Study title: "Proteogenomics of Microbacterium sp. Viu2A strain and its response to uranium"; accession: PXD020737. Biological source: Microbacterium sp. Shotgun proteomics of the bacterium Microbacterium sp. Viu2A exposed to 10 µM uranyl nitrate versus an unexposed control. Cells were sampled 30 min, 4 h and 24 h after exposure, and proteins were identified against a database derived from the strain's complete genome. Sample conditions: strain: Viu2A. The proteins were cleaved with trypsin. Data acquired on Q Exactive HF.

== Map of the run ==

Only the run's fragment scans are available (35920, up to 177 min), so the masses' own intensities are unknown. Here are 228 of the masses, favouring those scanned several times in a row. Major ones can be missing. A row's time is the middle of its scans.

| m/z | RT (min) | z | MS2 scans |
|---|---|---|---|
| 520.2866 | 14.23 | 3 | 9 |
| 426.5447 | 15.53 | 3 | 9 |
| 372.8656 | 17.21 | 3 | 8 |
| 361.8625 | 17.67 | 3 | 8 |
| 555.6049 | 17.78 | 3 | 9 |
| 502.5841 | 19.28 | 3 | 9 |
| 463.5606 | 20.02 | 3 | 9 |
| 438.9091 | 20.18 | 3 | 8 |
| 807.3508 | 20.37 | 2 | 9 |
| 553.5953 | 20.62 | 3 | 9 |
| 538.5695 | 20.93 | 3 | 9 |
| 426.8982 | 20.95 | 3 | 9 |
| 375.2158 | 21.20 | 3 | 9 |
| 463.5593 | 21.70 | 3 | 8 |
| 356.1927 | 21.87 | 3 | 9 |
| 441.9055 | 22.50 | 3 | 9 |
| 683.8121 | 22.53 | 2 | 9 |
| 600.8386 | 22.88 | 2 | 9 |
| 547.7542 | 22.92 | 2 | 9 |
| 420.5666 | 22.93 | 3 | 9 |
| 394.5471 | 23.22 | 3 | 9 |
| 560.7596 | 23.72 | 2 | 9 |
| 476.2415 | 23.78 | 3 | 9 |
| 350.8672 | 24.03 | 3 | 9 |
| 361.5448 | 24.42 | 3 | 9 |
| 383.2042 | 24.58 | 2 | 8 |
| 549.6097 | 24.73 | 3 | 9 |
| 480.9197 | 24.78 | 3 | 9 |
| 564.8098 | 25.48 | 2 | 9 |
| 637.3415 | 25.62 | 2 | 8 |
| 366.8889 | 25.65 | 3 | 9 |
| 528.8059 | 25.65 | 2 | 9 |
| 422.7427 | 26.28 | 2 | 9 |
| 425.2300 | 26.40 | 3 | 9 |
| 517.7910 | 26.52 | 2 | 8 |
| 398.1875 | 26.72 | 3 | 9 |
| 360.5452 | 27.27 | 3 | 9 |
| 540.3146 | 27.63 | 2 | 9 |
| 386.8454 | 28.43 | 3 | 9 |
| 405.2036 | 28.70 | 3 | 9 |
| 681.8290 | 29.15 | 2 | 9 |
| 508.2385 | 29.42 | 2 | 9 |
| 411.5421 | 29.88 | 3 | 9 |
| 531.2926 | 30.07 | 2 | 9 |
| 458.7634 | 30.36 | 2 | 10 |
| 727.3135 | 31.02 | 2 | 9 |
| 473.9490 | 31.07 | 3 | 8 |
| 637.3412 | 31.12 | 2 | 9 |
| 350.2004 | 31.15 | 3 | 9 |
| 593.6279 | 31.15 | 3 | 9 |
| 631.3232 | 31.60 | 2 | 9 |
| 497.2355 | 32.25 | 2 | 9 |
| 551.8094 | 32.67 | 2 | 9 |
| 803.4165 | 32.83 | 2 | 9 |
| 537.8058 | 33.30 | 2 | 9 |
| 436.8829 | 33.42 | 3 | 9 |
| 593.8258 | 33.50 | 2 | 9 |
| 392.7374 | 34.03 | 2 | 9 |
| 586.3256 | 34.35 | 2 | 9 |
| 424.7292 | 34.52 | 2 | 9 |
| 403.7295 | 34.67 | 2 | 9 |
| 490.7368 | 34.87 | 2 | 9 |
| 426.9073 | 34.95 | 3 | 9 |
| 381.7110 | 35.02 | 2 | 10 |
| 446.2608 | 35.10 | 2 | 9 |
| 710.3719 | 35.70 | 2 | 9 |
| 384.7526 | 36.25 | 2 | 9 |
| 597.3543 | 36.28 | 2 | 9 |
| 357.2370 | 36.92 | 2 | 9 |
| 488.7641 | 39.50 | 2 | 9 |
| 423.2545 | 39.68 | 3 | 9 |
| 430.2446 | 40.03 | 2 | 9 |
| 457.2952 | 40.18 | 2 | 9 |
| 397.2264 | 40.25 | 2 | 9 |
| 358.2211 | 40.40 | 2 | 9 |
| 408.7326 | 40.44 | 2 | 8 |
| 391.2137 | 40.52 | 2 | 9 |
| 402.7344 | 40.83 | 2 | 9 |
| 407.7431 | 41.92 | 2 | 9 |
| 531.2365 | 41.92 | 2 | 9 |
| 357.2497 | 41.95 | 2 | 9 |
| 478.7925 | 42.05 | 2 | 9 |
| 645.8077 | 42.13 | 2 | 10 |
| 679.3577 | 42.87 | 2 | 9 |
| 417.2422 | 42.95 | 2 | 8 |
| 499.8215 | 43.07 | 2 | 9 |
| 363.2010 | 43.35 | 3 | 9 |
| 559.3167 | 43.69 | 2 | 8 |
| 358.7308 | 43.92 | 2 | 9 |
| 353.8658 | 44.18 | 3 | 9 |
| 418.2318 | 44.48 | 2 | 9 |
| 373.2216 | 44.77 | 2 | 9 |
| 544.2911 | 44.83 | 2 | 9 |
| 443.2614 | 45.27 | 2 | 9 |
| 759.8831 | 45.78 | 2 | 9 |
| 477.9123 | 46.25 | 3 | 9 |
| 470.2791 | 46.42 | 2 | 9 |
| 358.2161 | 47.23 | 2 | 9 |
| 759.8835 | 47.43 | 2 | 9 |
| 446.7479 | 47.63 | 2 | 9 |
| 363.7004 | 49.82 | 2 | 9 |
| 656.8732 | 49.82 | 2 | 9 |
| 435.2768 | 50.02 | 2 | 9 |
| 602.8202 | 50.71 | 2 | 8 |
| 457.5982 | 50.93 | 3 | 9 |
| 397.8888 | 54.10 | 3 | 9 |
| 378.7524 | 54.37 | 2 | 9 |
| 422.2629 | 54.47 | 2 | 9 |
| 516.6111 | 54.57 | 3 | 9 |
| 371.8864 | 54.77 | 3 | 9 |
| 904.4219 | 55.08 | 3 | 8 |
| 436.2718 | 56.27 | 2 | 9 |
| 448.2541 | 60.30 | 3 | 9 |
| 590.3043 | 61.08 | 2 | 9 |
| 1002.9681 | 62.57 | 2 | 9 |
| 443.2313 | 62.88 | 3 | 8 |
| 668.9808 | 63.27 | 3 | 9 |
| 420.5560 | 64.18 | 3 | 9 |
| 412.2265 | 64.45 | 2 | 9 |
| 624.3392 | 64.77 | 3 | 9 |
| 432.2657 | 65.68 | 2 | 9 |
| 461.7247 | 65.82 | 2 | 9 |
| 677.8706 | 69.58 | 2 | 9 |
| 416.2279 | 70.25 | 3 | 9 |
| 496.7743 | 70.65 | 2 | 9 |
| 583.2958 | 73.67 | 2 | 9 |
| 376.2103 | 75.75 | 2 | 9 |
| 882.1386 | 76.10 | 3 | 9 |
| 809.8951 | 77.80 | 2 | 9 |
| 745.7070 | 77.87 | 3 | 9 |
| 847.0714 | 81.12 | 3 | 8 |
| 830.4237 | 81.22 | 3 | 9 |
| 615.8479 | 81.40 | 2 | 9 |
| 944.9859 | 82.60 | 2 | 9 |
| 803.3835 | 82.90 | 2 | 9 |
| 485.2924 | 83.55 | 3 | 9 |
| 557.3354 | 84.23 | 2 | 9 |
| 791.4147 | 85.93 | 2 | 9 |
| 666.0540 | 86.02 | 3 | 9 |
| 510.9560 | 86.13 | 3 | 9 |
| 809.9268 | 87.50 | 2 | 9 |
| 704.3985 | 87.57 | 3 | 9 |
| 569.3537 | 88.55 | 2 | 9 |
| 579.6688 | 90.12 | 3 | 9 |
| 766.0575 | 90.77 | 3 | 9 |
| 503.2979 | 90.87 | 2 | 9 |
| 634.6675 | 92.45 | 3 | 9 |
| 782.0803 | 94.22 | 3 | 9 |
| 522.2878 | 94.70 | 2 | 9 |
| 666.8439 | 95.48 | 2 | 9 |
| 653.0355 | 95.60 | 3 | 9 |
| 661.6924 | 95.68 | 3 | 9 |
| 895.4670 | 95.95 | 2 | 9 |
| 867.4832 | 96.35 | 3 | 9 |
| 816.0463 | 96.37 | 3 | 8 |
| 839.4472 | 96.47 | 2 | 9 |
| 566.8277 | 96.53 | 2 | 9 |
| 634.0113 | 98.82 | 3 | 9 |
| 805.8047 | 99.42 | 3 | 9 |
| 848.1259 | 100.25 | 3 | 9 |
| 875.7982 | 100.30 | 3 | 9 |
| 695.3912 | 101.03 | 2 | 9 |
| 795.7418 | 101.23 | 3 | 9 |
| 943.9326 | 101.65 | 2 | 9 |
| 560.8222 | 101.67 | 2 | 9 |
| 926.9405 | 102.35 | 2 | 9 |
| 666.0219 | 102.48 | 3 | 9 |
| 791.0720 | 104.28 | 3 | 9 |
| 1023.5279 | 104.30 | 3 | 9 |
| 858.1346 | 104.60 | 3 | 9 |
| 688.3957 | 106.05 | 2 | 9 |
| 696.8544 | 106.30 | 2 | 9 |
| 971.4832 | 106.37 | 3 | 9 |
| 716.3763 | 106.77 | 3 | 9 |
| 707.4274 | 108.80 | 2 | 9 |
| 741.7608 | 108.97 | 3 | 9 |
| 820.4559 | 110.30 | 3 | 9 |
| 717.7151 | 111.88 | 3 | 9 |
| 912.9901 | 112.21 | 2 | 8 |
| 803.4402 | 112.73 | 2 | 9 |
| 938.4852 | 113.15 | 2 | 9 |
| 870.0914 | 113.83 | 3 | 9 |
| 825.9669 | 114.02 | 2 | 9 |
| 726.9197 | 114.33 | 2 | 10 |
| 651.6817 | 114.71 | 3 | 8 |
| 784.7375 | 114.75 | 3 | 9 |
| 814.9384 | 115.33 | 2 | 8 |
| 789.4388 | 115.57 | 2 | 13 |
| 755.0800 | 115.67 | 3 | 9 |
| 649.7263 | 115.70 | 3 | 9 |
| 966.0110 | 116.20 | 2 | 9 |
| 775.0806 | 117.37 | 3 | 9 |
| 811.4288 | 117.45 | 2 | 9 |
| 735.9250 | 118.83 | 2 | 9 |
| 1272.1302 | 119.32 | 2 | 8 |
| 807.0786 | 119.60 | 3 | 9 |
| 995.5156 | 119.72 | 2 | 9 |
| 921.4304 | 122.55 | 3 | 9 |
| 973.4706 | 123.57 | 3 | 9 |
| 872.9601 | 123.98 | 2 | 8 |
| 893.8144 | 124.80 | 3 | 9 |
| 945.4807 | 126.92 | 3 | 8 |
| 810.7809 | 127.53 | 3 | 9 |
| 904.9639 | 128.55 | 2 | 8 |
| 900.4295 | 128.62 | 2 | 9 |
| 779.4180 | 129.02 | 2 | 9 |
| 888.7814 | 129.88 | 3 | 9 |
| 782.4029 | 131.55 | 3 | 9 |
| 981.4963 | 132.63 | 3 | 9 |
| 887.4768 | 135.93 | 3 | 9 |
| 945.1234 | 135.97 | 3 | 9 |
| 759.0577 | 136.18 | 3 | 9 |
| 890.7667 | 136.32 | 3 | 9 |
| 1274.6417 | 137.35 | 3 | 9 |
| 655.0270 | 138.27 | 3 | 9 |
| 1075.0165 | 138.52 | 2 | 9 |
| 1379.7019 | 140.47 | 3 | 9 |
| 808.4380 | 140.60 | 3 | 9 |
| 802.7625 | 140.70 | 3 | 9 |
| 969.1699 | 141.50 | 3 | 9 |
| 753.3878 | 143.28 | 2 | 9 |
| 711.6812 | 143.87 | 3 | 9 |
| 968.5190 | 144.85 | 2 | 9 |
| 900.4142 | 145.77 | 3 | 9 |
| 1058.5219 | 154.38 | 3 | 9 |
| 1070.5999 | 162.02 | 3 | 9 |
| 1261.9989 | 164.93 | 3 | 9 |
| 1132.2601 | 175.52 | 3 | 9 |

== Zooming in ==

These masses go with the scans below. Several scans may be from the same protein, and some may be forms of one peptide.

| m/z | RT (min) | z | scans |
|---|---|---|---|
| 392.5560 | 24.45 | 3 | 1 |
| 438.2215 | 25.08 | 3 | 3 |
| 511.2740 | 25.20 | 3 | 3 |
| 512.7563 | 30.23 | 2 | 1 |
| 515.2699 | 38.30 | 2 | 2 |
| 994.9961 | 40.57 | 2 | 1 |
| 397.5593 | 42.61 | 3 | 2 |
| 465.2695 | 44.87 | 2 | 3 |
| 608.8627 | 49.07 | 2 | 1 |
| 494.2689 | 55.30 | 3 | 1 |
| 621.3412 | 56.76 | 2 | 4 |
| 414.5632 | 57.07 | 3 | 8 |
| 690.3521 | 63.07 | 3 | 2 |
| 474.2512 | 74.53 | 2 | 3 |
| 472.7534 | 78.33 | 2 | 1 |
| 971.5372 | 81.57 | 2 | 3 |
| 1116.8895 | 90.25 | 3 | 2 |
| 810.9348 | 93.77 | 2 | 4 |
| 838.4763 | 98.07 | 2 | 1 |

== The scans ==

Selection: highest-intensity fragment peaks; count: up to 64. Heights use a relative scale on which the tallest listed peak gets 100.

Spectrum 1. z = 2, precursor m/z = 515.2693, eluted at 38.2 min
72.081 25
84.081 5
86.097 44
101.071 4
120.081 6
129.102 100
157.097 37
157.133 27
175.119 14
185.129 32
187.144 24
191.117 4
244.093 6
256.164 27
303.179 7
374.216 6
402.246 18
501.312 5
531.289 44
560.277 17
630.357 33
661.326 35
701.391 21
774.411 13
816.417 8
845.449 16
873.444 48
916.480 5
Candidates, best first:
- GVGDAVEVAGR (confident, 99%)
Source protein: DNA polymerase III subunit delta (NMQ05_13855, A0ACD4B3F4, Microbacterium maritypicum)
Peak annotations: 72.081 V immonium, 129.102 a2, 157.097 b2, 175.119 y1, 244.093 internal GDA, 303.179 y3, 402.246 y4, 531.289 y5, 630.357 y6, 701.391 y7, 816.417 y8, 873.444 y9

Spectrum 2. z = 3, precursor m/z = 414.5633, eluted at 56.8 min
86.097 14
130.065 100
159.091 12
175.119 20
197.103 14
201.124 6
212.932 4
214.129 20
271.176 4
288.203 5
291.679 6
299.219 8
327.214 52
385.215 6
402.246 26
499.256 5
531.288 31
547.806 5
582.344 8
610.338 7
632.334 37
Candidates, best first:
- GRIPWTENLR (confident, 99%)
Source protein: Cytochrome bc1 complex cytochrome b subunit (F6W70_10200, A0AAD3X5L8, Microbacterium maritypicum)
Peak annotations: 86.097 L/I immonium, 159.091 W immonium, 175.119 y1, 197.103 b2-NH3, 214.129 b2, 271.176 y2-NH3, 288.203 y2, 299.219 a3, 327.214 b3, 385.215 y3-NH3, 402.246 y3, 531.288 y4, 632.334 y5

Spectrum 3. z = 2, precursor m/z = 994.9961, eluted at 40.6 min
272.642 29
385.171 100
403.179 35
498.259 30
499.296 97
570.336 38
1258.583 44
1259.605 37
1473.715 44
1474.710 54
Candidates, best first:
- (+42.01)-STATLSKDDNDTKAPLGGR (fairly confident, 90%)
Source protein: Cytochrome bc1 complex cytochrome b subunit (F6W70_10200, A0AAD3X5L8, Microbacterium maritypicum)
Peak annotations: 385.171 b4-H2O, 403.179 b4, 498.259 b5-H2O, 499.296 y5, 570.336 y6, 1258.583 y12, 1473.715 y14, 1474.710 y14 isotope

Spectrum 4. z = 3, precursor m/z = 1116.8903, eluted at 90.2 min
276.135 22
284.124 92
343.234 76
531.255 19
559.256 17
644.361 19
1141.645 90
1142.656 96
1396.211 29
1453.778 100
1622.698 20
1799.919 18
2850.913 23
Candidates, best first:
- AGFPDAPLTVDETHVDETPNTPSTVIATEPVK (tentative, 60%)
Source protein: Cytochrome bc1 complex cytochrome b subunit (F6W70_10200, A0AAD3X5L8, Microbacterium maritypicum), if the peptide is right
Peak annotations: 276.135 b3, 284.124 internal PDA, 343.234 y3, 531.255 a6, 559.256 b6, 644.361 y6, 1141.645 y11, 1142.656 y11 isotope, 1453.778 y14

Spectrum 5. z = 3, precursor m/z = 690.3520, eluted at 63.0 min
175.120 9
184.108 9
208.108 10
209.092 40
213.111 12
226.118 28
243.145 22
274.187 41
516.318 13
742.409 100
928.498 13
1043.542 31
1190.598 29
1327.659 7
Candidates, best first:
- NKNAISNHFDSVPELEVR (fairly confident, 90%)
Source protein: UTP--glucose-1-phosphate uridylyltransferase (galU, A0AAD3X3Z9, Microbacterium maritypicum)
Peak annotations: 175.120 y1, 226.118 b2-NH3, 243.145 b2, 274.187 y2, 516.318 y4, 742.409 y6, 928.498 y8, 1043.542 y9, 1190.598 y10, 1327.659 b12

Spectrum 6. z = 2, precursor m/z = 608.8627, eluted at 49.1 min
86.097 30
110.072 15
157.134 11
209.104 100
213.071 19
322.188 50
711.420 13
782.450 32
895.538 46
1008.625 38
Candidates, best first:
- AHLIATIAPGPR (fairly confident, 90%)
Source protein: Uncharacterized protein (PWF71_04930, A0AAJ5VD53, Microbacterium maritypicum)
Peak annotations: 86.097 L/I immonium, 110.072 H immonium, 209.104 b2, 322.188 b3, 711.420 y7, 782.450 y8, 895.538 y9, 1008.625 y10

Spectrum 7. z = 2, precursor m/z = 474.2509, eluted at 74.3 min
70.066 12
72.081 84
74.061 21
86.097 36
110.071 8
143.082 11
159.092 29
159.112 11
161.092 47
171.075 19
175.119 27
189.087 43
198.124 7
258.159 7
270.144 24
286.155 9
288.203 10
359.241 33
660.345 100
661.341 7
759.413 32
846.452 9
Candidates, best first:
- TSVWDLAR (confident, 99%)
Source protein: Uncharacterized protein (PWF71_04930, A0AAJ5VD53, Microbacterium maritypicum)
Peak annotations: 72.081 V immonium, 74.061 a1, 86.097 L/I immonium, 159.092 W immonium, 161.092 a2, 171.075 b2-H2O, 175.119 y1, 189.087 b2, 258.159 internal VW-CO, 270.144 b3-H2O, 286.155 internal VW, 359.241 y3, 660.345 y5, 759.413 y6, 846.452 y7

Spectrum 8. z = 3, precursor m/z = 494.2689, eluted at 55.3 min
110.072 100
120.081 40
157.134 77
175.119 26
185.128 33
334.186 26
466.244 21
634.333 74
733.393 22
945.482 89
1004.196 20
Candidates, best first:
- LALTHPDVPAGYAR (fairly confident, 90%)
Source protein: Pyridine nucleotide-disulfide oxidoreductase domain-containing protein 2 (PWF71_04720, A0AAJ6AQK8, Microbacterium maritypicum)
Peak annotations: 110.072 H immonium, 157.134 a2, 175.119 y1, 185.128 b2, 466.244 y4, 634.333 y6, 733.393 y7, 945.482 y9

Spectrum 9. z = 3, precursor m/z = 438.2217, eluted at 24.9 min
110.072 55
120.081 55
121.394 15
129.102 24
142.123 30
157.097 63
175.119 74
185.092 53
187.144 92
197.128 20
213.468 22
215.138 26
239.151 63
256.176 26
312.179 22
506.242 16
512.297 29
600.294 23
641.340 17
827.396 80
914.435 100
Candidates, best first:
- LTSPSGEESLHR (confident, 99%)
Source protein: Alpha-1,4-glucan:maltose-1-phosphate maltosyltransferase (glgE, A0A4Y4B2D8, Microbacterium maritypicum)
Peak annotations: 110.072 H immonium, 157.097 internal SP-CO, 175.119 y1, 185.092 internal SP, 187.144 a2, 197.128 b2-H2O, 215.138 b2, 312.179 y2, 506.242 y9(2+), 512.297 y4, 600.294 y11(2+), 641.340 y5, 827.396 y7, 914.435 y8

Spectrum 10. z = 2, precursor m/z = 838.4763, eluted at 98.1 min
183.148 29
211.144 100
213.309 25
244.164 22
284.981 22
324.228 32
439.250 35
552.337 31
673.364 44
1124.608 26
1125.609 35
Candidates, best first:
- IPLLDPSPAVPGGFAPK (fairly confident, 90%)
Source protein: Alpha-1,4-glucan:maltose-1-phosphate maltosyltransferase (glgE, A0A4Y4B2D8, Microbacterium maritypicum)
Peak annotations: 183.148 a2, 211.144 b2, 244.164 y2, 324.228 b3, 439.250 internal PLLD, 552.337 b5, 673.364 y7, 1124.608 y12, 1125.609 y12 isotope

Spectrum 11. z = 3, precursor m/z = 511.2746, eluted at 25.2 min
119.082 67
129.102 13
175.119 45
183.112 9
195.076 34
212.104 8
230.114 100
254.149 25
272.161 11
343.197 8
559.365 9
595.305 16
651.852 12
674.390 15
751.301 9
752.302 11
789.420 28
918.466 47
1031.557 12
Candidates, best first:
- TQLSALEDDQKKR (confident, 99%)
Source protein: DNA polymerase III subunit delta (NMQ05_13855, A0ACD4B3F4, Microbacterium maritypicum)
Peak annotations: 175.119 y1, 212.104 b2-H2O, 230.114 b2, 254.149 internal LSA-H2O, 272.161 internal LSA, 343.197 b3, 559.365 y4, 595.305 y10(2+), 651.852 y11(2+), 674.390 y5, 789.420 y6, 918.466 y7, 1031.557 y8

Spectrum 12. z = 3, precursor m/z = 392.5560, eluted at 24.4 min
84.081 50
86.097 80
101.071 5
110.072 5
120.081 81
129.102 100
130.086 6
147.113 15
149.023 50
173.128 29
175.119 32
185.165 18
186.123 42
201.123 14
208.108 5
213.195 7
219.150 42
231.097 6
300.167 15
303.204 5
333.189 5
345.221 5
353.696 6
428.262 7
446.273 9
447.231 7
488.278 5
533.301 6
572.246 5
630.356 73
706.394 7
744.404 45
Candidates, best first:
- VFGKNPSTAVR (confident, 99%)
Source protein: Betaine/proline/choline family ABC transporter ATP-binding protein (NMQ05_00690, A0ACD4B6F9, Microbacterium maritypicum)
Peak annotations: 84.081 K-NH3 immonium, 120.081 F immonium, 175.119 y1, 219.150 a2, 300.167 internal GKN, 345.221 y3, 428.262 y4-H2O, 446.273 y4, 533.301 y5, 630.356 y6, 744.404 y7

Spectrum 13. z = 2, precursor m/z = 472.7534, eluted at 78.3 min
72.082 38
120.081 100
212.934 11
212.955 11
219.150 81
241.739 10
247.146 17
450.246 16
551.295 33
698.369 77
Candidates, best first:
- VFFTGAFR (fairly confident, 90%)
Source protein: Cytochrome bc1 complex cytochrome b subunit (F6W70_10200, A0AAD3X5L8, Microbacterium maritypicum)
Peak annotations: 72.082 V immonium, 120.081 F immonium, 219.150 a2, 247.146 b2, 450.246 y4, 551.295 y5, 698.369 y6

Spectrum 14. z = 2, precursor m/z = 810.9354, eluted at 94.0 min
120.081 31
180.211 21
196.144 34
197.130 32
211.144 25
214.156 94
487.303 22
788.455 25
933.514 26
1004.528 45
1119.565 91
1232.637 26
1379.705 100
Candidates, best first:
- QIFLDSESTLAAAVR (fairly confident, 90%)
Source protein: TetR/AcrR family transcriptional regulator (PWF71_01855, A0AAJ5VBY1, Microbacterium maritypicum)
Peak annotations: 120.081 F immonium, 214.156 a2, 788.455 y8, 1004.528 y10, 1232.637 y12, 1379.705 y13

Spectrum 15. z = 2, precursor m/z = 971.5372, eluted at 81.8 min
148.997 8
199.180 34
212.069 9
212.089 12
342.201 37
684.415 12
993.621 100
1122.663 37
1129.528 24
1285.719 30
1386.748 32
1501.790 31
Candidates, best first:
- LIDVDTYEPLVVRPNAK (fairly confident, 90%)
Source protein: Cytochrome bc1 complex cytochrome b subunit (F6W70_10200, A0AAD3X5L8, Microbacterium maritypicum)
Peak annotations: 199.180 a2, 342.201 b3, 684.415 y6, 993.621 y9, 1122.663 y10, 1285.719 y11, 1386.748 y12, 1501.790 y13

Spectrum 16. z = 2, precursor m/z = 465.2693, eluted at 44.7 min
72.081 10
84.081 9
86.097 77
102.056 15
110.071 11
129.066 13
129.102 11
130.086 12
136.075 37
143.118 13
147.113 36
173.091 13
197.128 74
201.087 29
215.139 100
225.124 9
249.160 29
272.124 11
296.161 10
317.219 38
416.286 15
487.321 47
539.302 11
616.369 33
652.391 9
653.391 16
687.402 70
Candidates, best first:
- EIAEAVGIK (confident, 99%)
Source protein: TetR/AcrR family transcriptional regulator (PWF71_01855, A0AAJ5VBY1, Microbacterium maritypicum)
Peak annotations: 72.081 V immonium, 84.081 K-NH3 immonium, 86.097 L/I immonium, 102.056 a1, 129.102 y1-H2O, 130.086 y1-NH3, 147.113 y1, 173.091 internal AE-CO, 201.087 internal AE, 215.139 a2, 225.124 b2-H2O, 272.124 internal AEA, 296.161 b3-H2O, 317.219 y3, 416.286 y4, 487.321 y5, 616.369 y6, 687.402 y7

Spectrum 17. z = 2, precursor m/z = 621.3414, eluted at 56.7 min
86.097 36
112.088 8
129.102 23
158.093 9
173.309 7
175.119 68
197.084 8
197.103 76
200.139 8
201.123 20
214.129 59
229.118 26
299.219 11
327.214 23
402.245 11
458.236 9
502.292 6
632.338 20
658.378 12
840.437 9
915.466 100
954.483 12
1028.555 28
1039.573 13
Same neutral mass as scan 2, in a different charge state and at about the same time. The peaks in common include scan 2's b2, b3, y1, y3 and y5.
Candidates, best first:
- GRIPWTENLR (confident, 99%)
Source protein: Cytochrome bc1 complex cytochrome b subunit (F6W70_10200, A0AAD3X5L8, Microbacterium maritypicum)
Peak annotations: 86.097 L/I immonium, 112.088 R-NH3 immonium, 158.093 y1-NH3, 175.119 y1, 197.103 b2-NH3, 214.129 b2, 299.219 a3, 327.214 b3, 402.245 y3, 458.236 y7(2+), 632.338 y5, 840.437 b7, 915.466 y7, 954.483 b8, 1028.555 y8

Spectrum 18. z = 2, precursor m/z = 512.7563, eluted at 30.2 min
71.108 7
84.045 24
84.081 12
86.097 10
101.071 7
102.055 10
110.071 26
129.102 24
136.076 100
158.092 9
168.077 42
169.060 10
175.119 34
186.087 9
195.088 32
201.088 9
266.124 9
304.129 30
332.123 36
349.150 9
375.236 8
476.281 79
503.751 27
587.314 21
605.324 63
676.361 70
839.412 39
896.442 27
Candidates, best first:
- QGYAETSLR (confident, 99%)
Source protein: TetR/AcrR family transcriptional regulator (PWF71_01855, A0AAJ5VBY1, Microbacterium maritypicum)
Peak annotations: 84.045 E-H2O immonium, 86.097 L/I immonium, 101.071 a1, 102.055 E immonium, 136.076 Y immonium, 158.092 a2, 168.077 b2-H2O, 169.060 b2-NH3, 175.119 y1, 186.087 b2, 201.088 internal AE, 332.123 b3-NH3, 349.150 b3, 375.236 y3, 476.281 y4, 503.751 prec-H2O(2+), 587.314 y5-H2O, 605.324 y5, 676.361 y6, 896.442 y8

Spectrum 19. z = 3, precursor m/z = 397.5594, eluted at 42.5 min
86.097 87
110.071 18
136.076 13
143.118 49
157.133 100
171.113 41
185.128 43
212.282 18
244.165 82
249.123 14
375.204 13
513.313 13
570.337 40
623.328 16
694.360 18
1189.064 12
Candidates, best first:
- ALAIDHGPAGIR (fairly confident, 90%)
Source protein: Glucose 1-dehydrogenase (NMQ05_01415, A0ACD4B741, Microbacterium maritypicum)
Peak annotations: 86.097 L/I immonium, 110.071 H immonium, 143.118 internal GI-CO, 157.133 a2, 171.113 internal GI, 185.128 b2, 513.313 y5, 570.337 y6

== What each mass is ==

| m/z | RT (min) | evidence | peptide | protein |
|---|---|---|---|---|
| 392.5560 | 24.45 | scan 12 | VFGKNPSTAVR | Betaine/proline/choline family ABC transporter ATP-binding protein (A0ACD4B6F9) |
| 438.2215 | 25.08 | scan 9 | LTSPSGEESLHR | glgE |
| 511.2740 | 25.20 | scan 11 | TQLSALEDDQKKR | DNA polymerase III subunit delta (A0ACD4B3F4) |
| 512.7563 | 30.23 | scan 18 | QGYAETSLR | TetR/AcrR family transcriptional regulator (A0AAJ5VBY1) |
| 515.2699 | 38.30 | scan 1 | GVGDAVEVAGR | DNA polymerase III subunit delta (A0ACD4B3F4) |
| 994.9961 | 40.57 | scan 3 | (+42.01)-STATLSKDDNDTKAPLGGR | Cytochrome bc1 complex cytochrome b subunit (A0AAD3X5L8) |
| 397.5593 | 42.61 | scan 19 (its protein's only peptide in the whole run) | ALAIDHGPAGIR | Glucose 1-dehydrogenase (A0ACD4B741) (rests on one peptide) |
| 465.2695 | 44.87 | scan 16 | EIAEAVGIK | TetR/AcrR family transcriptional regulator (A0AAJ5VBY1) |
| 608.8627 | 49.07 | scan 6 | AHLIATIAPGPR | Uncharacterized protein (A0AAJ5VD53) |
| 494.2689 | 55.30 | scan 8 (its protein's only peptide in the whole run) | LALTHPDVPAGYAR | Pyridine nucleotide-disulfide oxidoreductase domain-containing protein 2 (A0AAJ6AQK8) (rests on one peptide) |
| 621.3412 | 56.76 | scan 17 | GRIPWTENLR | Cytochrome bc1 complex cytochrome b subunit (A0AAD3X5L8) |
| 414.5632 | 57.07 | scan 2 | GRIPWTENLR | Cytochrome bc1 complex cytochrome b subunit (A0AAD3X5L8) |
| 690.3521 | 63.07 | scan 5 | NKNAISNHFDSVPELEVR | galU |
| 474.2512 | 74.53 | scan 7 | TSVWDLAR | Uncharacterized protein (A0AAJ5VD53) |
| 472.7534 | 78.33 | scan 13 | VFFTGAFR | Cytochrome bc1 complex cytochrome b subunit (A0AAD3X5L8) |
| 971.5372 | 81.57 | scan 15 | LIDVDTYEPLVVRPNAK | Cytochrome bc1 complex cytochrome b subunit (A0AAD3X5L8) |
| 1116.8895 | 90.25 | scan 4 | AGFPDAPLTVDETHVDETPNTPSTVIATEPVK (uncertain) | Cytochrome bc1 complex cytochrome b subunit (A0AAD3X5L8), if the peptide is right |
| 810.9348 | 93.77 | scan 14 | QIFLDSESTLAAAVR | TetR/AcrR family transcriptional regulator (A0AAJ5VBY1) |
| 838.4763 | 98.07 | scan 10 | IPLLDPSPAVPGGFAPK | glgE |

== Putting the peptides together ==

- Scans 1 and 11: 2 peptides of DNA polymerase III subunit delta (NMQ05_13855, A0ACD4B3F4, Microbacterium maritypicum). These scans cover residues 229-239 and 281-293 of its 385 residues.
- Scans 2, 3, 13, 15 and 17: 4 peptides of Cytochrome bc1 complex cytochrome b subunit (F6W70_10200, A0AAD3X5L8, Microbacterium maritypicum). These scans cover residues 2-20, 140-147 and 487-513 of its 603 residues. Scan 4 may belong here too.
- Scans 6 and 7: 2 peptides of Uncharacterized protein (PWF71_04930, A0AAJ5VD53, Microbacterium maritypicum). These scans cover residues 61-72 and 187-194 of its 240 residues.
- Scans 9 and 10: 2 peptides of Alpha-1,4-glucan:maltose-1-phosphate maltosyltransferase (glgE, A0A4Y4B2D8, Microbacterium maritypicum). These scans cover residues 60-76 and 103-114 of its 713 residues.
- Scans 14, 16 and 18: 3 peptides of TetR/AcrR family transcriptional regulator (PWF71_01855, A0AAJ5VBY1, Microbacterium maritypicum). These scans cover residues 18-35 and 119-133 of its 193 residues.